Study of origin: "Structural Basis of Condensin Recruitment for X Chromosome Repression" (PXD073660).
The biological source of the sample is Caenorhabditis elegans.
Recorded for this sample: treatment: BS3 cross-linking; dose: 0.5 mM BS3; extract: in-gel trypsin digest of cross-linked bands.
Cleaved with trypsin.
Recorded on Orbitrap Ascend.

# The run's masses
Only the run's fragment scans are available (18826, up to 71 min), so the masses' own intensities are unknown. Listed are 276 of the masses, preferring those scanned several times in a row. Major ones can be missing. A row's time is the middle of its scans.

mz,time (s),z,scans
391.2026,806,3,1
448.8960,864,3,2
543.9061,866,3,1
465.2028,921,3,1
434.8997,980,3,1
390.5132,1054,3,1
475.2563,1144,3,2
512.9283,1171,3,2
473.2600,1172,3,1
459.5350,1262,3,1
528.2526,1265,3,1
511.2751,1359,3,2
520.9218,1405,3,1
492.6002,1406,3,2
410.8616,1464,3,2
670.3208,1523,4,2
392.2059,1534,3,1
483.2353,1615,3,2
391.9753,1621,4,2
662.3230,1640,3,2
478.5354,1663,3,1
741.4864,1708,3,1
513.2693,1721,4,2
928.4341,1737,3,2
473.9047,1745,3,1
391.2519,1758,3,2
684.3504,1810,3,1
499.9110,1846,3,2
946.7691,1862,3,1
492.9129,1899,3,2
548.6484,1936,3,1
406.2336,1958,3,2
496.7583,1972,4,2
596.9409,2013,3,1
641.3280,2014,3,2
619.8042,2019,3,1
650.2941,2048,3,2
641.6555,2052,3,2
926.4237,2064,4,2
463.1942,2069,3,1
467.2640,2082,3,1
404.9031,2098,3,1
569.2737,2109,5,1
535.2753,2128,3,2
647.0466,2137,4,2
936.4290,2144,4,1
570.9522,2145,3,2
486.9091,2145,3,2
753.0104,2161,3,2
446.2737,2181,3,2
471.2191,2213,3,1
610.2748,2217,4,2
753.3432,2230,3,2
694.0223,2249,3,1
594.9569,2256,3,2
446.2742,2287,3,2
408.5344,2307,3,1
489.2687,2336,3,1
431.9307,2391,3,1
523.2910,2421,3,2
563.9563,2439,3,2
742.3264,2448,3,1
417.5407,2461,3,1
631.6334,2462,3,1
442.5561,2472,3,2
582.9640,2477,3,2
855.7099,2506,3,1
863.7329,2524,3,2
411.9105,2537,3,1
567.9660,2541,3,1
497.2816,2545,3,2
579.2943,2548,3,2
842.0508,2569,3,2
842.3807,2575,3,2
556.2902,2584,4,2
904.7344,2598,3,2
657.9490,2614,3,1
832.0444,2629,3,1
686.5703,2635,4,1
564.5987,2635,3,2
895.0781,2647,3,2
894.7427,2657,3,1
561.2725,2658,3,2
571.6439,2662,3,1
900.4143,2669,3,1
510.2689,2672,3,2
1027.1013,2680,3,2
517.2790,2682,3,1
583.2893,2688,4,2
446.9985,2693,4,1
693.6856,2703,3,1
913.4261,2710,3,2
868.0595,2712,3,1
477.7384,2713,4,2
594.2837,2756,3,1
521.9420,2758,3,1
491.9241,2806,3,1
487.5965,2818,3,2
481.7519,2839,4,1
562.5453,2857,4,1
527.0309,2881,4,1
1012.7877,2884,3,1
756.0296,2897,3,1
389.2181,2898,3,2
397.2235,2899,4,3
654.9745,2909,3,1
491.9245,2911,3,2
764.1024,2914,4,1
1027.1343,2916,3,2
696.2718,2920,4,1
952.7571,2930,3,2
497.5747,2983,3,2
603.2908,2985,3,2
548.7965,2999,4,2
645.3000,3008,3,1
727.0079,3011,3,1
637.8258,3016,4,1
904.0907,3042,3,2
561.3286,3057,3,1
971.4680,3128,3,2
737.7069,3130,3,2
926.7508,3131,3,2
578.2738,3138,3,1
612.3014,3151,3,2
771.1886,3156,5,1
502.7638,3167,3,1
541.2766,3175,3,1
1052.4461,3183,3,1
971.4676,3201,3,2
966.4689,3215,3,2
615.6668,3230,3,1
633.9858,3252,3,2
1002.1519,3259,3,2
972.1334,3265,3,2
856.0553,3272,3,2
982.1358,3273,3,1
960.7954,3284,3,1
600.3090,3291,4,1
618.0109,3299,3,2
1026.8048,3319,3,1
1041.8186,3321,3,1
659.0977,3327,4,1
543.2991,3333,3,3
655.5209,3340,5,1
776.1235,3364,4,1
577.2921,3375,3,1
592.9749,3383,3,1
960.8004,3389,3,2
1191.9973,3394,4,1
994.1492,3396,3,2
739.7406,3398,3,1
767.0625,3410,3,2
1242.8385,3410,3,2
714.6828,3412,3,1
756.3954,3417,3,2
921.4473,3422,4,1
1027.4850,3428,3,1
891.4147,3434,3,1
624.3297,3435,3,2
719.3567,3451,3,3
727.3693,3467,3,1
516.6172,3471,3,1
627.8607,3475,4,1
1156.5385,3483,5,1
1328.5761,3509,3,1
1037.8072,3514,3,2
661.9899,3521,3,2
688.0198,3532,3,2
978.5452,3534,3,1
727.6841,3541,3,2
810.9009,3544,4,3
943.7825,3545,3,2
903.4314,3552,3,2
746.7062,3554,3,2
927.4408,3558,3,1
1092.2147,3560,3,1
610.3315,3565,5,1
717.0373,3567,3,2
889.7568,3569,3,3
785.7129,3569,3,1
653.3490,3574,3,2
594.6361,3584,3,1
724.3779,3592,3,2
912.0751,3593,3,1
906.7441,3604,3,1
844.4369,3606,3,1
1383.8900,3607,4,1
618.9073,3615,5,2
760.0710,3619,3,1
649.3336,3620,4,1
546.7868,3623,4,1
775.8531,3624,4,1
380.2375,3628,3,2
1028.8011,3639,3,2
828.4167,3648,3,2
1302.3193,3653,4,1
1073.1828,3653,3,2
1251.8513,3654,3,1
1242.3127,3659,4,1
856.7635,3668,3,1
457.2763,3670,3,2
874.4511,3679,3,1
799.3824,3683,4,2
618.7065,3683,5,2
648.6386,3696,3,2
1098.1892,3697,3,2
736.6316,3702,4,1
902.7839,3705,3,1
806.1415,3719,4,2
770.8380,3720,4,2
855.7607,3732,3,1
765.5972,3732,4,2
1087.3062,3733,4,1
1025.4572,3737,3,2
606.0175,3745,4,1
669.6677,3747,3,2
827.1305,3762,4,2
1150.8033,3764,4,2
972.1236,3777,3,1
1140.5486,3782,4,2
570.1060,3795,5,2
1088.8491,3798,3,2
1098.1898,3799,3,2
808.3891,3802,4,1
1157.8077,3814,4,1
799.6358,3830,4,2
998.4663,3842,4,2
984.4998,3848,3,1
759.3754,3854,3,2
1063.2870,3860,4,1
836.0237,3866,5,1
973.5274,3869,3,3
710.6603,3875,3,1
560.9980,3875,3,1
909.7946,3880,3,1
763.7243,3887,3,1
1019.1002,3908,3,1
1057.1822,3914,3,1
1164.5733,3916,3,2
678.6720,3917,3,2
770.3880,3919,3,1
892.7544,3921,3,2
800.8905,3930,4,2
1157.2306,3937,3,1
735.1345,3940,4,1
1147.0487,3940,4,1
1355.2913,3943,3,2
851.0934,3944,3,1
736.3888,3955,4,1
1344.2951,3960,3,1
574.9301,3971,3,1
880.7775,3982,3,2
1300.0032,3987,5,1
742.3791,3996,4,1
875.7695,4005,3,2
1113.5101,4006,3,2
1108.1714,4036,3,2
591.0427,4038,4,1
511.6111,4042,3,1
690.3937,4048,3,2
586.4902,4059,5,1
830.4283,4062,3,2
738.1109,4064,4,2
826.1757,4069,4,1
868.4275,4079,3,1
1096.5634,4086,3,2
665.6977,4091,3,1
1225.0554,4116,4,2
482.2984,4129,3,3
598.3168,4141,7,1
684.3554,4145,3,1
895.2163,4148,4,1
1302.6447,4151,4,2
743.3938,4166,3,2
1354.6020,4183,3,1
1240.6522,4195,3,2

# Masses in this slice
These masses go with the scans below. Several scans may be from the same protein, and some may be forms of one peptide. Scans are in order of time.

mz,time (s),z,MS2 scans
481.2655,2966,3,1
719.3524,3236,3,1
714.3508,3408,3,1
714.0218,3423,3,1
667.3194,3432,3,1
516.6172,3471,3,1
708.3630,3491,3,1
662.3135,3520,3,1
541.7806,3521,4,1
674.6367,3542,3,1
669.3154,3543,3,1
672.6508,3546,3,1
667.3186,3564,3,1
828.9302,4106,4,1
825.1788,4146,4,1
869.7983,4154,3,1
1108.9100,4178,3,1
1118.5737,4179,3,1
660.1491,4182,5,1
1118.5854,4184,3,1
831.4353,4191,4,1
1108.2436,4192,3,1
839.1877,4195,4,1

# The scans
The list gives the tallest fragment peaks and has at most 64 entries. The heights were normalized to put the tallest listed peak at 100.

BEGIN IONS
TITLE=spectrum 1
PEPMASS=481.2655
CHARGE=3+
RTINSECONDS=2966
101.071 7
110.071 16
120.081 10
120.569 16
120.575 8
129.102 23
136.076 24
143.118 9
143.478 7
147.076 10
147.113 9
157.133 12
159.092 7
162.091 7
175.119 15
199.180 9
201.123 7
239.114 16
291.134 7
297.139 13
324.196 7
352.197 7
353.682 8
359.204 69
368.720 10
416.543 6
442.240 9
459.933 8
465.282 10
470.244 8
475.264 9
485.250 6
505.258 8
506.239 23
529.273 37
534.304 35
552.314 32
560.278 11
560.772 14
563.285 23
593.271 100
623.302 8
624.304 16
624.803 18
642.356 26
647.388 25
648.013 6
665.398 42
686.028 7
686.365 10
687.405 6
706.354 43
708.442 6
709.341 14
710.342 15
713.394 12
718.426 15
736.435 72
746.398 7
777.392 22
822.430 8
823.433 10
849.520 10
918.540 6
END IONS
Top candidate: HTLLSLALSM(+15.99)PSR
Confidence in the match: 0.99
Lower-ranked matches: none found
Assignments: Imm-H = 110.071 | y1 = 175.119 | int(LS) = 201.123 | b2 = 239.114 | y5++ = 297.139 | b6-H2O++ = 324.196 | b3 = 352.197 | y6++ = 353.682 | y3 = 359.204 | b7++ = 368.720 | y4-CH4SO = 442.240 | precursor-CH4SO+++ = 459.933 | b4 = 465.282 | precursor-H2O+++ = 475.264 | y4 = 506.239 | y5-CH4SO = 529.273 | b5-H2O = 534.304 | b5 = 552.314 | y5 = 593.271 | y6-CH4SO = 642.356 | b6-H2O = 647.388 | b6 = 665.398 | y6 = 706.354 | a7 = 708.442 | y7-CH4SO = 713.394 | b7-H2O = 718.426 | b7 = 736.435 | y7 = 777.392 | b8 = 849.520 | b9-H2O = 918.540

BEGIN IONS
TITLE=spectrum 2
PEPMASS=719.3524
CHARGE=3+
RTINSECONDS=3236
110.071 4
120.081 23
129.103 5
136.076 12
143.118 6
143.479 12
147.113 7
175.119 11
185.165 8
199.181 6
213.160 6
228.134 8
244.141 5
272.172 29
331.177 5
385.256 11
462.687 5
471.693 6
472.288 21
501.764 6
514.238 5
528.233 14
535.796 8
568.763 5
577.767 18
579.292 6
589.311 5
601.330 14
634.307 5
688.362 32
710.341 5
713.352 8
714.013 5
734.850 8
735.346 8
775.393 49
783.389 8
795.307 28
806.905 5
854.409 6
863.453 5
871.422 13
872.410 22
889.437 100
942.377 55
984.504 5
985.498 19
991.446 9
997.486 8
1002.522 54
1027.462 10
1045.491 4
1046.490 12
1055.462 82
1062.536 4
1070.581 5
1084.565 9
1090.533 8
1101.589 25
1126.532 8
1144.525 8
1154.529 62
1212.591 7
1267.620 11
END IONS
Top candidate: RSWM(+31.99)SDFIVLNSSESLPR
Confidence in the match: 0.45
Lower-ranked matches: RSW(+31.99)MSDFIVLNSSESLPR 0.40; none of these 0.15
Same sequence; the site is what is uncertain.
Assignments, taking the likeliest candidate: Imm-F = 120.081 | y1 = 175.119 | int(IV-CO) = 185.165 | int(IV) = 213.160 | y4-NH3++ = 228.134 | b2 = 244.141 | y2 = 272.172 | y3 = 385.256 | b7-H2O++ = 462.687 | b7++ = 471.693 | y4 = 472.288 | y9++ = 501.764 | b8++ = 528.233 | b9-H2O++ = 568.763 | b9++ = 577.767 | y5 = 601.330 | b10++ = 634.307 | y6 = 688.362 | precursor-H2O+++ = 713.352 | b12++ = 734.850 | b12++ 13C = 735.346 | y7 = 775.393 | b6 = 795.307 | y8-H2O = 871.422 | y8-NH3 = 872.410 | y8 = 889.437 | b7 = 942.377 | y9-H2O = 984.504 | y9-NH3 = 985.498 | y9 = 1002.522 | a8 = 1027.462 | b8 = 1055.462 | y10-NH3 = 1084.565 | y10 = 1101.589 | a9 = 1126.532 | b9 = 1154.529 | b10 = 1267.620

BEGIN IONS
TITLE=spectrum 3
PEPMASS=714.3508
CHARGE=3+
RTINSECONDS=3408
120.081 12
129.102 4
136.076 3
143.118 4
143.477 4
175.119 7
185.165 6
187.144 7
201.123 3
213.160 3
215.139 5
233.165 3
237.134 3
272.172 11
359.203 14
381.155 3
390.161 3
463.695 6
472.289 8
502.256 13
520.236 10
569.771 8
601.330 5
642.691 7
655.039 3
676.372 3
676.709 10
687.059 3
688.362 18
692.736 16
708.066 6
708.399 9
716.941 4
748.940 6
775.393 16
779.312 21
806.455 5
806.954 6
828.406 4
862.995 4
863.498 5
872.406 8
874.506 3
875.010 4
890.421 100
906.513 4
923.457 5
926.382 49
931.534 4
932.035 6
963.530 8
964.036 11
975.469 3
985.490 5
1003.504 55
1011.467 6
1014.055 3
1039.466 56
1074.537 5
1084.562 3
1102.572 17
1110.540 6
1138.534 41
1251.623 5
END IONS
Top candidate: RSWM(+15.99)SDFIVLN(+0.98)SSESLPR
Confidence in the match: 0.85
Lower-ranked matches: RSW(+15.99)MSDFIVLN(+0.98)SSESLPR 0.10
Same sequence; the site is what is uncertain.
Assignments, taking the likeliest candidate: Imm-F = 120.081 | y1 = 175.119 | int(IV-CO) = 185.165 | int(SL) = 201.123 | int(IV) = 213.160 | y2 = 272.172 | b6-H2O++ = 381.155 | b6++ = 390.161 | b7++ = 463.695 | y4 = 472.289 | y9++ = 502.256 | b8++ = 520.236 | b9++ = 569.771 | y5 = 601.330 | y6 = 688.362 | y7 = 775.393 | b6 = 779.312 | y8-H2O = 872.406 | y8 = 890.421 | b7 = 926.382 | b8-CH4SO = 975.469 | y9-H2O = 985.490 | y9 = 1003.504 | a8 = 1011.467 | b8 = 1039.466 | b9-CH4SO = 1074.537 | y10-H2O = 1084.562 | y10 = 1102.572 | a9 = 1110.540 | b9 = 1138.534 | b10 = 1251.623

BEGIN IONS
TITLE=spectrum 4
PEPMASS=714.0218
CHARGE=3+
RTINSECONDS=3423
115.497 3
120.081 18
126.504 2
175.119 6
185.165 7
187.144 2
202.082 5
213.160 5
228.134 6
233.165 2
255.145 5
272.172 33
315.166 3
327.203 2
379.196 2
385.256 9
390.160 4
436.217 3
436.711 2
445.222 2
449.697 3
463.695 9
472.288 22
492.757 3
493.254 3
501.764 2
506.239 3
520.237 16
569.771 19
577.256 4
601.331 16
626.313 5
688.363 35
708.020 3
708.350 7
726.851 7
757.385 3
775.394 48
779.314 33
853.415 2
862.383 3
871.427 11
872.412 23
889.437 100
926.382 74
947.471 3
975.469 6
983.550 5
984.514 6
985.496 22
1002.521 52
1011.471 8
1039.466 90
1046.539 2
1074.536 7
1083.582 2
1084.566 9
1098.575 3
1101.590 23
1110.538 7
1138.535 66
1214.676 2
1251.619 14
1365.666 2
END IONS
Relative to scan 3, this peptide measures about 0.99 Da lighter. Recurring here: scan 3's b9++, b10, y1, y2, y4, y5, y6 and y7. Shifted by that mass, divided by the ion's charge: that scan's y8 to 889.437, y9 to 1002.521, y9++ to 501.764, y10 to 1101.590.
Top candidate: RSWM(+15.99)SDFIVLNSSESLPR
Confidence in the match: 0.98
Lower-ranked matches: none found
Assignments: Imm-F = 120.081 | y1 = 175.119 | int(IV-CO) = 185.165 | int(NS) = 202.082 | int(IV) = 213.160 | y4-NH3++ = 228.134 | y2-NH3 = 255.145 | y2 = 272.172 | int(LNS) = 315.166 | int(VLN) = 327.203 | y7-H2O++ = 379.196 | y3 = 385.256 | b6++ = 390.160 | y8-H2O++ = 436.217 | y8-NH3++ = 436.711 | y8++ = 445.222 | b7++ = 463.695 | y4 = 472.288 | y9-H2O++ = 492.757 | y9-NH3++ = 493.254 | y9++ = 501.764 | b8++ = 520.237 | b9++ = 569.771 | b4 = 577.256 | y5 = 601.331 | b10++ = 626.313 | y6 = 688.363 | precursor-H2O+++ = 708.020 | precursor-NH3+++ = 708.350 | b12++ = 726.851 | y7-H2O = 757.385 | y7 = 775.394 | b6 = 779.314 | b7-CH4SO = 862.383 | y8-H2O = 871.427 | y8-NH3 = 872.412 | y8 = 889.437 | b7 = 926.382 | b8-CH4SO = 975.469 | y9-H2O = 984.514 | y9-NH3 = 985.496 | y9 = 1002.521 | a8 = 1011.471 | b8 = 1039.466 | b9-CH4SO = 1074.536 | y10-H2O = 1083.582 | y10-NH3 = 1084.566 | y10 = 1101.590 | a9 = 1110.538 | b9 = 1138.535 | y11 = 1214.676 | b10 = 1251.619 | b11 = 1365.666

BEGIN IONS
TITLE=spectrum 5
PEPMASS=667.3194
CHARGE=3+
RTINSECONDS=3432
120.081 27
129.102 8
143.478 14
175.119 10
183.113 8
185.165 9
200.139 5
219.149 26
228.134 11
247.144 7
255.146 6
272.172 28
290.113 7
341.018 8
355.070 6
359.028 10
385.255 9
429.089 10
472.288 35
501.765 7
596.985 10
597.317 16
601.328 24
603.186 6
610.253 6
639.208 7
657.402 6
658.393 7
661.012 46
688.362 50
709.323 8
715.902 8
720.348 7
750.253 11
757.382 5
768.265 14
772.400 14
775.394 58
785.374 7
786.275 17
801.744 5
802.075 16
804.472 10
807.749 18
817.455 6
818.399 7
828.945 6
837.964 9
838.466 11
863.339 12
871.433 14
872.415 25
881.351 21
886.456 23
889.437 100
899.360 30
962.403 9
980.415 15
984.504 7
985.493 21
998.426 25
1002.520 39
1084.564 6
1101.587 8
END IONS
Relative to scan 4, the neutral mass is about 140.11 Da lighter. Shared peaks include scan 4's y4, y5, y6, y7, y8, y9, y9++ and y10. Moved by the same mass: scan 4's b6 to 639.208 (b5 here), b7 to 786.275 (b6 here), b8 to 899.360 (b7 here), b9 to 998.426 (b8 here).
Top candidate: SW(+15.99)M(+15.99)SDFIVLNSSESLPR
Confidence in the match: 0.75
Lower-ranked matches: none of these 0.25
Assignments: Imm-F = 120.081 | y1 = 175.119 | y4-NH3++ = 228.134 | y2-NH3 = 255.146 | y2 = 272.172 | b2 = 290.113 | y3 = 385.255 | y4 = 472.288 | y9++ = 501.765 | y5 = 601.328 | b5 = 639.208 | y6 = 688.362 | y7-H2O = 757.382 | b6-H2O = 768.265 | y7 = 775.394 | b6 = 786.275 | y8-H2O = 871.433 | y8-NH3 = 872.415 | b7-H2O = 881.351 | y8 = 889.437 | b7 = 899.360 | b8-H2O = 980.415 | y9-H2O = 984.504 | y9-NH3 = 985.493 | b8 = 998.426 | y9 = 1002.520 | y10-NH3 = 1084.564 | y10 = 1101.587

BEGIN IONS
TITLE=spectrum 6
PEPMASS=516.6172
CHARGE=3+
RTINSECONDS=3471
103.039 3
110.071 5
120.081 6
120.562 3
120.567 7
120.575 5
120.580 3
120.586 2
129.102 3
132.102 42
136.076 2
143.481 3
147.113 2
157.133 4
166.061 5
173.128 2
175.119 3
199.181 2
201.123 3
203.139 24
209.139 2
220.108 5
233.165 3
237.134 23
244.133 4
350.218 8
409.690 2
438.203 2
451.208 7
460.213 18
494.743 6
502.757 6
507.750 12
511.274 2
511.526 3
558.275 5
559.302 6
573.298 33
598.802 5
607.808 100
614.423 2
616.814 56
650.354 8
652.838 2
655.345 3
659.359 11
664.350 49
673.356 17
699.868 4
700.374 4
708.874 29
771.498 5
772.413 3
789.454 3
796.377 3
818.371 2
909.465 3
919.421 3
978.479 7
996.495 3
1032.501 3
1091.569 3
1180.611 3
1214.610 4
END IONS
Top candidate: VHINGC(+57.02)HTLLSLAL
Confidence in the match: 0.99
Lower-ranked matches: none found
Assignments: Imm-H = 110.071 | y1 = 132.102 | int(LS-CO) = 173.128 | int(LS) = 201.123 | y2 = 203.139 | a2 = 209.139 | b2 = 237.134 | b3 = 350.218 | b7++ = 409.690 | b8-H2O++ = 451.208 | b8++ = 460.213 | b9-H2O++ = 507.750 | b10++ = 573.298 | b11-H2O++ = 607.808 | b11++ = 616.814 | b12-H2O++ = 664.350 | b12++ = 673.356 | b13-H2O++ = 699.868 | b13-H2O++ 13C = 700.374 | b13++ = 708.874 | b7 = 818.371 | b8 = 919.421 | b9 = 1032.501 | y11-H2O = 1180.611 | b11-H2O = 1214.610

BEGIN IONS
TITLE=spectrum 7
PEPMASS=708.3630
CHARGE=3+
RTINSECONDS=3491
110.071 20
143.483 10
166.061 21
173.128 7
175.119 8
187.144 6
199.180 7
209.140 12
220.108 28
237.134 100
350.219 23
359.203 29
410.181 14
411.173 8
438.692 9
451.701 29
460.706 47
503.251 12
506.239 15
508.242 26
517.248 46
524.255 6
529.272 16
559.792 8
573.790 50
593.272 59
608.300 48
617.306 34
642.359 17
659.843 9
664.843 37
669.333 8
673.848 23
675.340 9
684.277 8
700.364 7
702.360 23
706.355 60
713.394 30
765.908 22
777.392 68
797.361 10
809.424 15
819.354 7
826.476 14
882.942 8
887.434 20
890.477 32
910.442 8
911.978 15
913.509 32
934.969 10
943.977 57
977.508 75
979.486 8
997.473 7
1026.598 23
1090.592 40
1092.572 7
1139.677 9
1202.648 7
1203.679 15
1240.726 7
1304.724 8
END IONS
Against scan 1, this peptide measures about 681.29 Da heavier. The peaks in common include scan 1's y1, y3, y4, y5, y6 and y7.
Top candidate: VHIN(+0.98)GC(+57.02)HTLLSLALSM(+15.99)PSR
Confidence in the match: 0.95
Lower-ranked matches: none found
Assignments: Imm-H = 110.071 | y1 = 175.119 | a2 = 209.140 | b2 = 237.134 | b3 = 350.219 | y3 = 359.203 | b7++ = 410.181 | b8-H2O++ = 451.701 | b8++ = 460.706 | y4 = 506.239 | b9-H2O++ = 508.242 | b9++ = 517.248 | y5-CH4SO = 529.272 | b10++ = 573.790 | y5 = 593.272 | b11-H2O++ = 608.300 | b11++ = 617.306 | y6-CH4SO = 642.359 | b12-H2O++ = 664.843 | b12++ = 673.848 | y18+++ = 675.340 | b13-H2O++ = 700.364 | precursor-H2O+++ = 702.360 | y6 = 706.355 | y7-CH4SO = 713.394 | b14++ = 765.908 | y7 = 777.392 | b15++ = 809.424 | b7 = 819.354 | y8-CH4SO = 826.476 | b16++ = 882.942 | y16++ = 887.434 | y8 = 890.477 | y17-CH4SO++ = 911.978 | y9-CH4SO = 913.509 | y17-H2O++ = 934.969 | y17++ = 943.977 | y9 = 977.508 | y10-CH4SO = 1026.598 | y10 = 1090.592 | y11-CH4SO = 1139.677 | y11 = 1203.679 | y12-CH4SO = 1240.726 | y12 = 1304.724

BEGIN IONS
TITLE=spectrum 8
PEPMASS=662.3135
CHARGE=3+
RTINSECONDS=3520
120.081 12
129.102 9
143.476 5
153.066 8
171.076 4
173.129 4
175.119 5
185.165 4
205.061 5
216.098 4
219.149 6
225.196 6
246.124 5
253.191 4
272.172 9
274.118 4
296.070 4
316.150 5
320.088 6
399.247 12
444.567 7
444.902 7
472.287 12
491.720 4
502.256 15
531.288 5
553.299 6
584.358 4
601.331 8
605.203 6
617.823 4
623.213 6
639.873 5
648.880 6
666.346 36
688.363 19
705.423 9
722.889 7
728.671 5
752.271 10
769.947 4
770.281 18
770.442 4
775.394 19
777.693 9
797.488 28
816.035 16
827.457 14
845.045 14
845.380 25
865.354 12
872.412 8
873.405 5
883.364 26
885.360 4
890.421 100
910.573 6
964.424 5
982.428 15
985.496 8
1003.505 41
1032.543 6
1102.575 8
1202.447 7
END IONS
Against scan 3, the neutral mass is about 156.11 Da lighter. Recurring here: that scan's y4, y5, y6, y7, y8, y9, y9++ and y10. Shifted by that mass: scan 3's b6 to 623.213 (b5 here), b7 to 770.281 (b6 here), b8 to 883.364 (b7 here), b9 to 982.428 (b8 here).
Top candidate: SWM(+15.99)SDFIVLN(+0.98)SSESLPR
Confidence in the match: 0.98
Lower-ranked matches: none found
Assignments: Imm-F = 120.081 | y1 = 175.119 | a2 = 246.124 | y2 = 272.172 | b2 = 274.118 | int(LN(+0.98)S) = 316.150 | y4 = 472.287 | y9++ = 502.256 | y5 = 601.331 | b5-H2O = 605.203 | b5 = 623.213 | y6 = 688.363 | b6-H2O = 752.271 | b6 = 770.281 | y7 = 775.394 | b7-H2O = 865.354 | y8-H2O = 872.412 | b7 = 883.364 | y8 = 890.421 | b8-H2O = 964.424 | b8 = 982.428 | y9-H2O = 985.496 | y9 = 1003.505 | y10 = 1102.575

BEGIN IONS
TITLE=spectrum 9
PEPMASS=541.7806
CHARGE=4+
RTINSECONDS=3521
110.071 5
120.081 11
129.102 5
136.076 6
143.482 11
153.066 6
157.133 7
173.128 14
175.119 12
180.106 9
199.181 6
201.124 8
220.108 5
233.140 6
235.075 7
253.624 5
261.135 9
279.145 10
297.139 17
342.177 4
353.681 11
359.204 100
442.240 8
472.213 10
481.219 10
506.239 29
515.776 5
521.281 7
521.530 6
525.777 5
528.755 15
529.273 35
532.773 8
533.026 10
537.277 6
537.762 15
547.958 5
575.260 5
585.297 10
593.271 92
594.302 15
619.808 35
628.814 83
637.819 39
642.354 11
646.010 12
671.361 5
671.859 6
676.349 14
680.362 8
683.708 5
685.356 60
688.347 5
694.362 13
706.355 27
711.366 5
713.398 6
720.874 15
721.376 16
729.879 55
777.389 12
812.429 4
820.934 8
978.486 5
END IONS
Relative to scan 7, this peptide measures about 41.03 Da heavier. Shared peaks include scan 7's y1, y3, y4, y5, y6 and y7. Moved by the same mass, divided by the ion's charge: that scan's b8++ to 481.219, b9++ to 537.762, b10++ to 594.302, b11++ to 637.819, b12++ to 694.362.
Top candidate: (+42.01)-VHINGC(+57.02)HTLLSLALSM(+15.99)PSR
Confidence in the match: 0.85
Lower-ranked matches: none of these 0.15
Assignments: Imm-H = 110.071 | int(LS-CO) = 173.128 | y1 = 175.119 | y3++ = 180.106 | int(LS) = 201.124 | int(SM(+15.99)) = 235.075 | y4++ = 253.624 | b2-H2O = 261.135 | b2 = 279.145 | y5++ = 297.139 | y3-NH3 = 342.177 | y6++ = 353.681 | y3 = 359.204 | y4-CH4SO = 442.240 | b8-H2O++ = 472.213 | b8++ = 481.219 | y4 = 506.239 | precursor-CH4SO++++ = 525.777 | b9-H2O++ = 528.755 | y5-CH4SO = 529.273 | precursor-H2O++++ = 537.277 | b9++ = 537.762 | y5-H2O = 575.260 | b10-H2O++ = 585.297 | y5 = 593.271 | b10++ = 594.302 | b11-H2O++ = 628.814 | b11++ = 637.819 | y6-CH4SO = 642.354 | b12-H2O++ = 685.356 | y6-H2O = 688.347 | b12++ = 694.362 | y6 = 706.355 | y7-CH4SO = 713.398 | b13-H2O++ = 720.874 | b13-H2O++ 13C = 721.376 | b13++ = 729.879 | y7 = 777.389 | b15-H2O++ = 820.934

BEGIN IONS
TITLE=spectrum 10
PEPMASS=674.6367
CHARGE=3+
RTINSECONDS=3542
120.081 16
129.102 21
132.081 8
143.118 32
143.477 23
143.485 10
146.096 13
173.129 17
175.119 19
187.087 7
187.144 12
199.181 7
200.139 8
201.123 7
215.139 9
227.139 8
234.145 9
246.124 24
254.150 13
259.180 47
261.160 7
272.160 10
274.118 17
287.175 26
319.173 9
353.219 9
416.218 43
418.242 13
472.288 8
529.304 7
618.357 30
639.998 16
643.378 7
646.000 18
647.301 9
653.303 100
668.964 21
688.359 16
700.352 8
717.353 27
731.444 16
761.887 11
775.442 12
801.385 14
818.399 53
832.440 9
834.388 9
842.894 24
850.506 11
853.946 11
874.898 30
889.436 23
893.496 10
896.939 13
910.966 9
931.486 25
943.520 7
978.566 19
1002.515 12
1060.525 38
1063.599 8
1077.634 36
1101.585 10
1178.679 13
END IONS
Compared with scan 8, this peptide measures about 36.97 Da heavier. Shared peaks include scan 8's b2, y1, y4 and y6.
Top candidate: SWM(+15.99)SDFIVLNSSESLPR, carrying a calcium ion in place of two protons (+37.947 Da) at an undetermined site
Confidence in the match: 0.90
Lower-ranked matches: none found
Assignments: Imm-F = 120.081 | y1 = 175.119 | a2 = 246.124 | b2 = 274.118 | y4 = 472.288 | precursor-CH4SO+++ = 653.303 | precursor-NH3+++ = 668.964 | y6 = 688.359 | y14++ = 801.385 | y15-CH4SO++ = 842.894 | y15++ = 874.898 | y8 = 889.436 | y9 = 1002.515 | y10 = 1101.585

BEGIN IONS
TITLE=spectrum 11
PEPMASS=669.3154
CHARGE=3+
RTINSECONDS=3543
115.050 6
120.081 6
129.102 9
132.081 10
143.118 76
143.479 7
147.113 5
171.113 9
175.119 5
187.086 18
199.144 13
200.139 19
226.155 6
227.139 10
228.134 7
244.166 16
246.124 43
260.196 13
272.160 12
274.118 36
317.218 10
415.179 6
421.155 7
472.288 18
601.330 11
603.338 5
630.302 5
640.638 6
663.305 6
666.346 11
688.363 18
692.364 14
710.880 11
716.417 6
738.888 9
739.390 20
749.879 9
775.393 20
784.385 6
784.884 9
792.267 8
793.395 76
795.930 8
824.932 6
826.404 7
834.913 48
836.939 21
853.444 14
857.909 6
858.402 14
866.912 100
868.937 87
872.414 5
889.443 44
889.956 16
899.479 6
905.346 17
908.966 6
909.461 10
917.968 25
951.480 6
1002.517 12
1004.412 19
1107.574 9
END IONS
Against scan 10, the neutral mass is about 15.96 Da lighter. Shared peaks include that scan's b2, y1, y4, y6, y8 and y9. Shifted by that mass, divided by the ion's charge: scan 10's y14++ to 793.395, y15++ to 866.912.
Top candidate: SWM(+15.99)SDFIVLNSSESLPR + a sodium ion in place of a proton (+21.982 Da) (site open)
Confidence in the match: 0.90
Lower-ranked matches: none found
Assignments: Imm-F = 120.081 | y1 = 175.119 | y4-NH3++ = 228.134 | a2 = 246.124 | b2 = 274.118 | b3 = 421.155 | y4 = 472.288 | y5 = 601.330 | precursor-H2O+++ = 663.305 | y6 = 688.363 | y13++ = 749.879 | y7 = 775.393 | y14-H2O++ = 784.385 | y14-NH3++ = 784.884 | b6 = 792.267 | y14++ = 793.395 | y15-CH4SO++ = 834.913 | y15-H2O++ = 857.909 | y15-NH3++ = 858.402 | y15++ = 866.912 | y8-NH3 = 872.414 | y8 = 889.443 | b7 = 905.346 | y9 = 1002.517 | b8 = 1004.412

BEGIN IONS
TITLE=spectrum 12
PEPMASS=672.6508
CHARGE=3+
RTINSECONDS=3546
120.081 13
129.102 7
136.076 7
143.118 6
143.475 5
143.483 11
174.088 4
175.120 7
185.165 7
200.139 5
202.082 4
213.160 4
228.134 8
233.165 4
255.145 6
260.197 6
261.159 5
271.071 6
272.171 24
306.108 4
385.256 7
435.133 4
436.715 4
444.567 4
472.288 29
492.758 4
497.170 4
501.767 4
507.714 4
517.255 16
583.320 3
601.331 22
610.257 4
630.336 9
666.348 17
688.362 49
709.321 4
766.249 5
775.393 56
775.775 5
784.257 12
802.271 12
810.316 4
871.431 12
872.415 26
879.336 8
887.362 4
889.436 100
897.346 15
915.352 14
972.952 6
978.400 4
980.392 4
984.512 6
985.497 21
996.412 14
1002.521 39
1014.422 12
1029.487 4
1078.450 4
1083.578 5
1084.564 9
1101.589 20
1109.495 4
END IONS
Compared with scan 10, the neutral mass is about 5.96 Da lighter. The peaks in common include scan 10's y1, y4, y6, y8, y9 and y10.
Top candidate: SW(+31.99)M(+15.99)SDFIVLNSSESLPR
Confidence in the match: 0.90
Lower-ranked matches: none found
Assignments: Imm-F = 120.081 | int(NS-CO) = 174.088 | y1 = 175.120 | int(IV-CO) = 185.165 | int(NS) = 202.082 | int(IV) = 213.160 | y4-NH3++ = 228.134 | int(FI-CO) = 233.165 | y2-NH3 = 255.145 | int(FI) = 261.159 | y2 = 272.171 | b2 = 306.108 | y3 = 385.256 | b3-H2O = 435.133 | y4 = 472.288 | y9-H2O++ = 492.758 | int(M(+15.99)SDF) = 497.170 | y9++ = 501.767 | y5-H2O = 583.320 | y5 = 601.331 | y6 = 688.362 | y7 = 775.393 | b6-H2O = 784.257 | b6 = 802.271 | y8-H2O = 871.431 | y8-NH3 = 872.415 | a7 = 887.362 | y8 = 889.436 | b7-H2O = 897.346 | b7 = 915.352 | y9-H2O = 984.512 | y9-NH3 = 985.497 | b8-H2O = 996.412 | y9 = 1002.521 | b8 = 1014.422 | y10-H2O = 1083.578 | y10-NH3 = 1084.564 | y10 = 1101.589 | b9-H2O = 1109.495

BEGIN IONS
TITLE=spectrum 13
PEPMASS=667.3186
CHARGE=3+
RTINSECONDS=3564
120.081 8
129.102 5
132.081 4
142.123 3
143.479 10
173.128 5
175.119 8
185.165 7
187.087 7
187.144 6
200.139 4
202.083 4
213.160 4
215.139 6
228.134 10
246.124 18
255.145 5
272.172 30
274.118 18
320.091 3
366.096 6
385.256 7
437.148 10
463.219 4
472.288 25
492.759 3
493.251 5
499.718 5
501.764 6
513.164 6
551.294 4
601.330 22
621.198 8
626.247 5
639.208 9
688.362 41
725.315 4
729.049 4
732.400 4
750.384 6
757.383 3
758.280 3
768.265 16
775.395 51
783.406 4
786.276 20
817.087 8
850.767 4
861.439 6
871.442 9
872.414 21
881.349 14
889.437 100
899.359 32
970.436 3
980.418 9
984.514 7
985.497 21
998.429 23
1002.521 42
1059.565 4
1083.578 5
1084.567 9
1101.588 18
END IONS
Relative to scan 12, this peptide measures about 16.00 Da lighter. Recurring here: scan 12's y4, y5, y6, y7, y8, y9, y9++ and y10. Shifted by that mass: that scan's b6 to 786.276, b7 to 899.359, b8 to 998.429.
Top candidate: SWM(+31.99)SDFIVLNSSESLPR
Confidence in the match: 0.85
Lower-ranked matches: none of these 0.15
Assignments: Imm-F = 120.081 | y1 = 175.119 | int(IV-CO) = 185.165 | int(NS) = 202.083 | int(IV) = 213.160 | y4-NH3++ = 228.134 | a2 = 246.124 | y2-NH3 = 255.145 | y2 = 272.172 | b2 = 274.118 | int(M(+31.99)SD) = 366.096 | y3 = 385.256 | b3 = 437.148 | int(SDFI) = 463.219 | y4 = 472.288 | y9-H2O++ = 492.759 | y9-NH3++ = 493.251 | y9++ = 501.764 | int(M(+31.99)SDF) = 513.164 | y10++ = 551.294 | y5 = 601.330 | b5-H2O = 621.198 | b5 = 639.208 | y6 = 688.362 | y7-H2O = 757.383 | a6 = 758.280 | b6-H2O = 768.265 | y7 = 775.395 | b6 = 786.276 | y8-NH3 = 872.414 | b7-H2O = 881.349 | y8 = 889.437 | b7 = 899.359 | a8 = 970.436 | b8-H2O = 980.418 | y9-H2O = 984.514 | y9-NH3 = 985.497 | b8 = 998.429 | y9 = 1002.521 | y10-H2O = 1083.578 | y10-NH3 = 1084.567 | y10 = 1101.588

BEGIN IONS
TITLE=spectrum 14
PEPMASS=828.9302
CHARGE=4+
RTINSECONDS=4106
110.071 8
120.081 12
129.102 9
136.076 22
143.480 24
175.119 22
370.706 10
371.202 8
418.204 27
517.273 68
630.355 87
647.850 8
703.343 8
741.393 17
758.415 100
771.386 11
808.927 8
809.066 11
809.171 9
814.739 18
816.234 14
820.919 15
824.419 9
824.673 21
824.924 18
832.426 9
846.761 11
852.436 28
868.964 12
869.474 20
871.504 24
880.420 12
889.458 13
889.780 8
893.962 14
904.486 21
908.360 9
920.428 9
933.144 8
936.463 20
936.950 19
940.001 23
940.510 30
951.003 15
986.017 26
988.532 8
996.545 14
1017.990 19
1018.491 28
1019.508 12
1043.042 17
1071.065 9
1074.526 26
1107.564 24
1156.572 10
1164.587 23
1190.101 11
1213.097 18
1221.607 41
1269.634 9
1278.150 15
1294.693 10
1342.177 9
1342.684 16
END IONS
Top candidate: unknown

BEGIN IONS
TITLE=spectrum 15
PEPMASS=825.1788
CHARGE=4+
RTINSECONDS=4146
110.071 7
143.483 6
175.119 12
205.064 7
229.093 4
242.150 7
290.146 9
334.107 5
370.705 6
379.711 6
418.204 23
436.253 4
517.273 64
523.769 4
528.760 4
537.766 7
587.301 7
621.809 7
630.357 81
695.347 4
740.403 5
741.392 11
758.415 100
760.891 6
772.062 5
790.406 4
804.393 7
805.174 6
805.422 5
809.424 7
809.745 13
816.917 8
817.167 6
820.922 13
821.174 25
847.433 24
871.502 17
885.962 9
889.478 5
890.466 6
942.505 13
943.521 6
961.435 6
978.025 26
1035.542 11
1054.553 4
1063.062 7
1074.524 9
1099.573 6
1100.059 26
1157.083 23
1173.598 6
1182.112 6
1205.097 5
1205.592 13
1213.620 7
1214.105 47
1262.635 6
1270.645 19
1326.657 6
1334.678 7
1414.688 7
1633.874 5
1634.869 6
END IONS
Top candidate: M(+15.99)GETVRPSSIVSFLLHIAN(+0.98)ENNLQIVQDR
Confidence in the match: 0.98
Lower-ranked matches: none found
Assignments: Imm-H = 110.071 | y1 = 175.119 | b2 = 205.064 | int(NN) = 229.093 | int(LQ) = 242.150 | y2 = 290.146 | b3 = 334.107 | y6-H2O++ = 370.705 | y6++ = 379.711 | y3 = 418.204 | y7++ = 436.253 | y4 = 517.273 | b10-H2O++ = 528.760 | b10++ = 537.766 | b11++ = 587.301 | b12-H2O++ = 621.809 | y5 = 630.357 | b13-H2O++ = 695.347 | y6-H2O = 740.403 | y6-NH3 = 741.392 | y6 = 758.415 | b14++ = 760.891 | b22+++ = 809.745 | precursor-NH3++++ = 820.922 | precursor-NH3++++ 13C = 821.174 | b23+++ = 847.433 | y7 = 871.502 | b16++ = 885.962 | b17++ = 942.505 | b9 = 961.435 | b18++ = 978.025 | b19++ = 1035.542 | y18++ = 1063.062 | b10 = 1074.524 | b20++ = 1100.059 | b21++ = 1157.083 | b11 = 1173.598 | b22-H2O++ = 1205.097 | b22-NH3++ = 1205.592 | b22++ = 1214.105 | b23++ = 1270.645 | b24++ = 1334.678 | y12 = 1414.688 | b15 = 1633.874 | b15 13C = 1634.869

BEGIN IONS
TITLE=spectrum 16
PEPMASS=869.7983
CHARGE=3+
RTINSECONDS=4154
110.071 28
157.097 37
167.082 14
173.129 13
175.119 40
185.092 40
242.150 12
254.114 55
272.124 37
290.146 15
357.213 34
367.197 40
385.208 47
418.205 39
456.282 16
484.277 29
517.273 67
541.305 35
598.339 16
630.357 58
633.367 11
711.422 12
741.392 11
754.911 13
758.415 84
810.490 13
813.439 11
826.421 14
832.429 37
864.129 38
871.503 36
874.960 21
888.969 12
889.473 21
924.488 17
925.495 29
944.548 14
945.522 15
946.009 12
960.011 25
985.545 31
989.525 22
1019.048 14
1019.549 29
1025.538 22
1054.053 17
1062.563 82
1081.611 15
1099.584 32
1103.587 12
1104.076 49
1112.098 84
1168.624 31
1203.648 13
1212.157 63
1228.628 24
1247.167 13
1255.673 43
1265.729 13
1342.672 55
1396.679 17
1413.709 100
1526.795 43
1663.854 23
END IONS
Compared with scan 15, this peptide measures about 690.31 Da lighter. Recurring here: that scan's y1, y2, y3, y4, y5, y6 and y7. Shifted by that mass, divided by the ion's charge: scan 15's b20++ to 754.911 (b14++ here), b23++ to 925.495 (b17++ here), b24++ to 989.525 (b18++ here).
Top candidate: PSSIVSFLLHIANENNLQIVQDR
Confidence in the match: 0.99
Lower-ranked matches: none found
Assignments: Imm-H = 110.071 | a2 = 157.097 | b2-H2O = 167.082 | y1 = 175.119 | b2 = 185.092 | int(LQ) = 242.150 | b3-H2O = 254.114 | b3 = 272.124 | y2 = 290.146 | a4 = 357.213 | b4-H2O = 367.197 | b4 = 385.208 | y3 = 418.205 | a5 = 456.282 | b5 = 484.277 | y4 = 517.273 | b10++ = 541.305 | y5 = 630.357 | b12++ = 633.367 | y6-NH3 = 741.392 | b14++ = 754.911 | y6 = 758.415 | y14++ = 832.429 | precursor-NH3+++ = 864.129 | y7 = 871.503 | y15++ = 888.969 | y15++ 13C = 889.473 | b17++ = 925.495 | b9 = 944.548 | y16++ = 945.522 | y8 = 985.545 | b18++ = 989.525 | y17++ = 1019.048 | y17++ 13C = 1019.549 | y18-NH3++ = 1054.053 | y18++ = 1062.563 | b10 = 1081.611 | y9 = 1099.584 | y19-NH3++ = 1103.587 | y19++ = 1112.098 | y21-NH3++ = 1203.648 | y21++ = 1212.157 | y10 = 1228.628 | y22-NH3++ = 1247.167 | y22++ = 1255.673 | b12 = 1265.729 | y11 = 1342.672 | y12-NH3 = 1396.679 | y12 = 1413.709 | y13 = 1526.795 | y14 = 1663.854

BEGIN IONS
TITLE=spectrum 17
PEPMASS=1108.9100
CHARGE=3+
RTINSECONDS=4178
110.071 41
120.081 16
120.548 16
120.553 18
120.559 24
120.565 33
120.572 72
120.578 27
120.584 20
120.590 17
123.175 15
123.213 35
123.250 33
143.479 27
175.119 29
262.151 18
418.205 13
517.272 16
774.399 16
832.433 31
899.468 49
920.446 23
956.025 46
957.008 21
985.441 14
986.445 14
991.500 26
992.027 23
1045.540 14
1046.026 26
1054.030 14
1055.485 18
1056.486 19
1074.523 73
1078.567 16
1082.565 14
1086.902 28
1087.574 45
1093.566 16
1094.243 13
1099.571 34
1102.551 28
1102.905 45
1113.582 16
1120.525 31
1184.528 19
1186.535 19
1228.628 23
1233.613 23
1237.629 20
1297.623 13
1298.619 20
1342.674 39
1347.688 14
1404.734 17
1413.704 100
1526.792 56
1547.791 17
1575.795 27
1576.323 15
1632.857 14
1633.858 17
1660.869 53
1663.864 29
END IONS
Top candidate: M(+15.99)GETVRPSSIVS(+27.99)FLLHIANENNLQIVQDR
Confidence in the match: 0.35
Lower-ranked matches: none of these 0.65
Assignments: Imm-H = 110.071 | Imm-F = 120.081 | y1 = 175.119 | y3 = 418.205 | y4 = 517.272 | y14++ = 832.433 | b18++ = 992.027 | b10 = 1074.523 | y9-NH3 = 1082.565 | precursor-CH4SO+++ = 1087.574 | y9 = 1099.571 | precursor-H2O+++ = 1102.905 | b20++ = 1113.582 | y10 = 1228.628 | y11 = 1342.674 | b25++ = 1404.734 | y12 = 1413.704 | y13 = 1526.792 | b28++ = 1575.795 | y14 = 1663.864

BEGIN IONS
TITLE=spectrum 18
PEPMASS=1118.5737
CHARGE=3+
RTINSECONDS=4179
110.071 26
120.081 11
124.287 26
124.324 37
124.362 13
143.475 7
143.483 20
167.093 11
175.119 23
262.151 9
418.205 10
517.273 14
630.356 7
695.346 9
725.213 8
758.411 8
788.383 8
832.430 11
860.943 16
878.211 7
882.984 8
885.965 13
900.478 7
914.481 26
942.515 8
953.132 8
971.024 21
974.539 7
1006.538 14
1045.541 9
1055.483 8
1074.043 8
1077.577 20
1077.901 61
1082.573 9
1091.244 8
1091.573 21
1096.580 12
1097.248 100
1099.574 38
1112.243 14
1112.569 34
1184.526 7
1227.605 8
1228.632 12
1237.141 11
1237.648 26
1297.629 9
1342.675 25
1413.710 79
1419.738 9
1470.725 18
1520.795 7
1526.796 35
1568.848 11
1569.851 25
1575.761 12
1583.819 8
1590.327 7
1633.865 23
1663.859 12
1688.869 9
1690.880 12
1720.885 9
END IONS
Top candidate: M(+15.99)GETVRPSSIVSFLLH(+57.02)IANENNLQIVQDR
Confidence in the match: 0.35
Lower-ranked matches: none of these 0.65
Assignments: Imm-H = 110.071 | Imm-F = 120.081 | y1 = 175.119 | y3 = 418.205 | y4 = 517.273 | y5 = 630.356 | b13-H2O++ = 695.346 | y6 = 758.411 | y14++ = 860.943 | b16++ = 914.481 | b17++ = 971.024 | b18++ = 1006.538 | y9-NH3 = 1082.573 | precursor-CH4SO+++ = 1097.248 | y9 = 1099.574 | precursor-H2O+++ = 1112.569 | y10 = 1228.632 | y11 = 1342.675 | y12 = 1413.710 | b14 = 1520.795 | y13 = 1526.796 | b28++ = 1590.327 | b15 = 1633.865 | y14 = 1720.885

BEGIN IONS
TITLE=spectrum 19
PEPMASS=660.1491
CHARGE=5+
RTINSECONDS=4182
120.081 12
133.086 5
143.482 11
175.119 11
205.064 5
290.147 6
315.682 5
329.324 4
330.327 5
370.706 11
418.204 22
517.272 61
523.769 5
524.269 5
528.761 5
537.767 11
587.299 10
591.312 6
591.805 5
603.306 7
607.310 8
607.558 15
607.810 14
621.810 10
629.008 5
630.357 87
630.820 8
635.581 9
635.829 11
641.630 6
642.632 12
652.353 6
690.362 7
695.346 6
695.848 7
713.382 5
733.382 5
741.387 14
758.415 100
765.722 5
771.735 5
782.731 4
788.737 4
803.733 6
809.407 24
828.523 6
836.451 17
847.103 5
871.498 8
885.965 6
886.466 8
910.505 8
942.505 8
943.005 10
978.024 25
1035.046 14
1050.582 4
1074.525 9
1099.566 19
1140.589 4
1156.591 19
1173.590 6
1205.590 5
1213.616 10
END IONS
Compared with scan 15, the neutral mass is about 0.98 Da lighter. The peaks in common include that scan's b18++, y1, y2, y3, y4, y5, y6 and y7. Moved by the same mass, divided by the ion's charge: scan 15's b19++ to 1035.046, b21++ to 1156.591, b22++ to 1213.616, b22+++ to 809.407, b23+++ to 847.103.
Top candidate: M(+15.99)GETVRPSSIVSFLLHIANENNLQIVQDR
Confidence in the match: 0.99
Lower-ranked matches: none found
Assignments: Imm-F = 120.081 | y1 = 175.119 | b2 = 205.064 | y2 = 290.147 | y5++ = 315.682 | y6-H2O++ = 370.706 | y3 = 418.204 | y4 = 517.272 | b10-H2O++ = 528.761 | b10++ = 537.767 | b11++ = 587.299 | b12-H2O++ = 621.810 | y5 = 630.357 | b12++ = 630.820 | b18+++ = 652.353 | b19+++ = 690.362 | b13-H2O++ = 695.346 | b13-H2O++ 13C = 695.848 | b20+++ = 733.382 | y6-NH3 = 741.387 | y6 = 758.415 | b22+++ = 809.407 | b23+++ = 847.103 | y7 = 871.498 | b16++ = 885.965 | b16++ 13C = 886.466 | b17++ = 942.505 | b17++ 13C = 943.005 | b18++ = 978.024 | b19++ = 1035.046 | b10 = 1074.525 | precursor+++ = 1099.566 | b21++ = 1156.591 | b11 = 1173.590 | b22++ = 1213.616

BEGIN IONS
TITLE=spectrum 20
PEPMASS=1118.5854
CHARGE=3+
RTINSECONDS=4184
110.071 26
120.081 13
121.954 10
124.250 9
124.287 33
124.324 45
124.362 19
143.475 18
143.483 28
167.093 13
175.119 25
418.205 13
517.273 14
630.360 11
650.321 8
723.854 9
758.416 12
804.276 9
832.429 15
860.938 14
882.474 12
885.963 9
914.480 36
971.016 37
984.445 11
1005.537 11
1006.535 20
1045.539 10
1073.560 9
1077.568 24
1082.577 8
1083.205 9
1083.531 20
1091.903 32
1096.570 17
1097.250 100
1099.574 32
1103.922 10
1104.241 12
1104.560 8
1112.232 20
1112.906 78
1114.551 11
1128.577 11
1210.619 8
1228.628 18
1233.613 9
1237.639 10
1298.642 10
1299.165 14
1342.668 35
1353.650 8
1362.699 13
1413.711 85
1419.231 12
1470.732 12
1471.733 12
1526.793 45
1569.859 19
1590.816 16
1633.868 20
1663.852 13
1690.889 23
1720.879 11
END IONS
Top candidate: M(+15.99)GETVRPSSIVSFLLH(+57.02)IANENNLQIVQDR
Confidence in the match: 0.15
Lower-ranked matches: M(+15.99)GE(+57.02)TVRPSSIVSFLLHIANENNLQIVQDR 0.10; none of these 0.75
Same sequence; the site is what is uncertain.
Assignments, taking the likeliest candidate: Imm-H = 110.071 | Imm-F = 120.081 | y1 = 175.119 | y3 = 418.205 | y4 = 517.273 | y5 = 630.360 | y6 = 758.416 | y14++ = 860.938 | b16++ = 914.480 | b17++ = 971.016 | b18++ = 1006.535 | precursor-CH4SO+++ = 1097.250 | y9 = 1099.574 | precursor-NH3+++ = 1112.906 | y10-H2O = 1210.619 | y10 = 1228.628 | b22-NH3++ = 1233.613 | y11 = 1342.668 | b24++ = 1362.699 | y12 = 1413.711 | b25++ = 1419.231 | y13 = 1526.793 | b15-CH4SO = 1569.859 | b15 = 1633.868 | y14 = 1720.879

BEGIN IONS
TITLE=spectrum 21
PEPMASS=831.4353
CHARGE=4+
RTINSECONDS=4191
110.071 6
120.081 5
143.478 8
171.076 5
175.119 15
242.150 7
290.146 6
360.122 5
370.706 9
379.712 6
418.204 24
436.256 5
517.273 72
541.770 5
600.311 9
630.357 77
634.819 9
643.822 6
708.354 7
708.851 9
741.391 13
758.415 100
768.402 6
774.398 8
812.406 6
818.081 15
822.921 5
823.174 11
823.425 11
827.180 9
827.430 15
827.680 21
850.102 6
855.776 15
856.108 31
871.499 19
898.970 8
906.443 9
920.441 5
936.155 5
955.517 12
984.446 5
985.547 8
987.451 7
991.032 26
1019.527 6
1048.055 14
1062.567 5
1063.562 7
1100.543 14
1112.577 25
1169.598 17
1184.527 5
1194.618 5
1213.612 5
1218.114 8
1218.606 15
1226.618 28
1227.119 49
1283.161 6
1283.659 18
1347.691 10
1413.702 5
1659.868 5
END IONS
Relative to scan 19, this peptide measures about 26.00 Da heavier. Shared peaks include scan 19's y1, y2, y3, y4, y5, y6 and y7. Shifted by that mass, divided by the ion's charge: that scan's b10 to 1100.543, b11++ to 600.311, b12++ to 643.822, b16++ to 898.970, b17++ to 955.517.
Top candidate: (+42.01)-MGETVRPSSIVSFLLHIANENNLQIVQDR
Confidence in the match: 0.65
Lower-ranked matches: none of these 0.35
Assignments: Imm-H = 110.071 | Imm-F = 120.081 | y1 = 175.119 | int(LQ) = 242.150 | y2 = 290.146 | b3 = 360.122 | y6-H2O++ = 370.706 | y6++ = 379.712 | y3 = 418.204 | y7++ = 436.256 | y4 = 517.273 | b10-H2O++ = 541.770 | b11++ = 600.311 | y5 = 630.357 | b12-H2O++ = 634.819 | b12++ = 643.822 | b13-H2O++ = 708.354 | b13-NH3++ = 708.851 | y6-NH3 = 741.391 | y6 = 758.415 | b22+++ = 818.081 | y14-H2O++ = 823.425 | precursor-NH3++++ = 827.180 | precursor-NH3++++ 13C = 827.430 | precursor-NH3++++ 13C2 = 827.680 | b23+++ = 855.776 | b23+++ 13C = 856.108 | y7 = 871.499 | b16++ = 898.970 | b25+++ = 936.155 | b17++ = 955.517 | y8 = 985.547 | b9 = 987.451 | b18++ = 991.032 | b19++ = 1048.055 | y18++ = 1062.567 | b10 = 1100.543 | b20++ = 1112.577 | b21++ = 1169.598 | b22-NH3++ = 1218.114 | b22-NH3++ 13C = 1218.606 | b22++ = 1226.618 | b22++ 13C = 1227.119 | b23++ = 1283.161 | b23++ 13C = 1283.659 | y12 = 1413.702 | b15 = 1659.868

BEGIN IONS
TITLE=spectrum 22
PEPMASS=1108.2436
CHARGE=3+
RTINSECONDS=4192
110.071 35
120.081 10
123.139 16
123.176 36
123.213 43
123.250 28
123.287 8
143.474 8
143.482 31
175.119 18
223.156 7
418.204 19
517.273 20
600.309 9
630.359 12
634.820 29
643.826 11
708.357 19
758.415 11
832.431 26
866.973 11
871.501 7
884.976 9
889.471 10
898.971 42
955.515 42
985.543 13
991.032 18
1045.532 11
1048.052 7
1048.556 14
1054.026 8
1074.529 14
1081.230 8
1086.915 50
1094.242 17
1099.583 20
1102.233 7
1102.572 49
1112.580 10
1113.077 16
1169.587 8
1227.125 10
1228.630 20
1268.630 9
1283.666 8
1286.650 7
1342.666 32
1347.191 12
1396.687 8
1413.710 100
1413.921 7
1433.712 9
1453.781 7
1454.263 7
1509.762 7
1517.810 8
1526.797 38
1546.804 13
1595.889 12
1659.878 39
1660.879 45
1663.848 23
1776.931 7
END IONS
Top candidate: unassigned

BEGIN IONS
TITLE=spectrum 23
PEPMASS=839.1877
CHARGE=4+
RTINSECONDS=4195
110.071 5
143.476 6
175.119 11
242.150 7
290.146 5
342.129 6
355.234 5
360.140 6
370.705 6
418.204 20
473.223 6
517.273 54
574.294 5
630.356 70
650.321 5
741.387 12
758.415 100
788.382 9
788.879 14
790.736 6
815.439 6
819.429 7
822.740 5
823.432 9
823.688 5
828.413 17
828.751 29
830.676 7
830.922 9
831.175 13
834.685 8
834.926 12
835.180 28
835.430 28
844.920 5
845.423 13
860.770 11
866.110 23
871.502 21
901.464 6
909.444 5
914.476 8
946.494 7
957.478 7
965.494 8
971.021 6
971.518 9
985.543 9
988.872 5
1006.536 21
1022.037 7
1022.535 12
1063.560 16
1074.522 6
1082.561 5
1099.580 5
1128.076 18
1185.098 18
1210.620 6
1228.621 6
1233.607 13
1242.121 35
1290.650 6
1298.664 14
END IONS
Top candidate: no confident match

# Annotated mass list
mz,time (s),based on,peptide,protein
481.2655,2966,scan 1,HTLLSLALSM(+15.99)PSR,dpy-26
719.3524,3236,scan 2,RSWM(+31.99)SDFIVLNSSESLPR (site uncertain),dpy-26
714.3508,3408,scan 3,RSWM(+15.99)SDFIVLN(+0.98)SSESLPR (site uncertain),dpy-26
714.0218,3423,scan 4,RSWM(+15.99)SDFIVLNSSESLPR,dpy-26
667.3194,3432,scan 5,SW(+15.99)M(+15.99)SDFIVLNSSESLPR (uncertain),"dpy-26, if the peptide is right"
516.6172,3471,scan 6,VHINGC(+57.02)HTLLSLAL,dpy-26
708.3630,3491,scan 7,VHIN(+0.98)GC(+57.02)HTLLSLALSM(+15.99)PSR,dpy-26
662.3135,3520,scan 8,SWM(+15.99)SDFIVLN(+0.98)SSESLPR,dpy-26
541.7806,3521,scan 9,(+42.01)-VHINGC(+57.02)HTLLSLALSM(+15.99)PSR,dpy-26
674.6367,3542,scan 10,SWM(+15.99)SDFIVLNSSESLPR + a calcium ion in place of two protons (+37.947 Da) (site open),dpy-26
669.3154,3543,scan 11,SWM(+15.99)SDFIVLNSSESLPR with a sodium ion in place of a proton (+21.982 Da) (unlocalised),dpy-26
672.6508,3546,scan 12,SW(+31.99)M(+15.99)SDFIVLNSSESLPR,dpy-26
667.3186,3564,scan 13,SWM(+31.99)SDFIVLNSSESLPR,dpy-26
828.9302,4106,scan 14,unlabelled,-
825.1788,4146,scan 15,M(+15.99)GETVRPSSIVSFLLHIAN(+0.98)ENNLQIVQDR,dpy-26
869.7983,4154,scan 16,PSSIVSFLLHIANENNLQIVQDR,dpy-26
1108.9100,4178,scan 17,M(+15.99)GETVRPSSIVS(+27.99)FLLHIANENNLQIVQDR (only a guess),"dpy-26, if the peptide is right"
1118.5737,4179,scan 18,M(+15.99)GETVRPSSIVSFLLH(+57.02)IANENNLQIVQDR (only a guess),"dpy-26, if the peptide is right"
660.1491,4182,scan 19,M(+15.99)GETVRPSSIVSFLLHIANENNLQIVQDR,dpy-26
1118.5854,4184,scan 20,M(+15.99)GETVRPSSIVSFLLH(+57.02)IANENNLQIVQDR (only a guess),"dpy-26, if the peptide is right"
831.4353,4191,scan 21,(+42.01)-MGETVRPSSIVSFLLHIANENNLQIVQDR (uncertain),"dpy-26, if the peptide is right"
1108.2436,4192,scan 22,unlabelled,-
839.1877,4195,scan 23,unlabelled,-

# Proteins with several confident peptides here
- Scans 1, 2, 3, 4, 6, 7, 8, 9, 10, 11, 12, 13, 15, 16 and 19: 7 peptides of Condensin complex subunit dpy-26 (dpy-26, G5EGE9). These scans cover residues 1124-1171 and 1174-1191 of its 1263 residues. Scans 5, 17, 18, 20 and 21 may belong here too.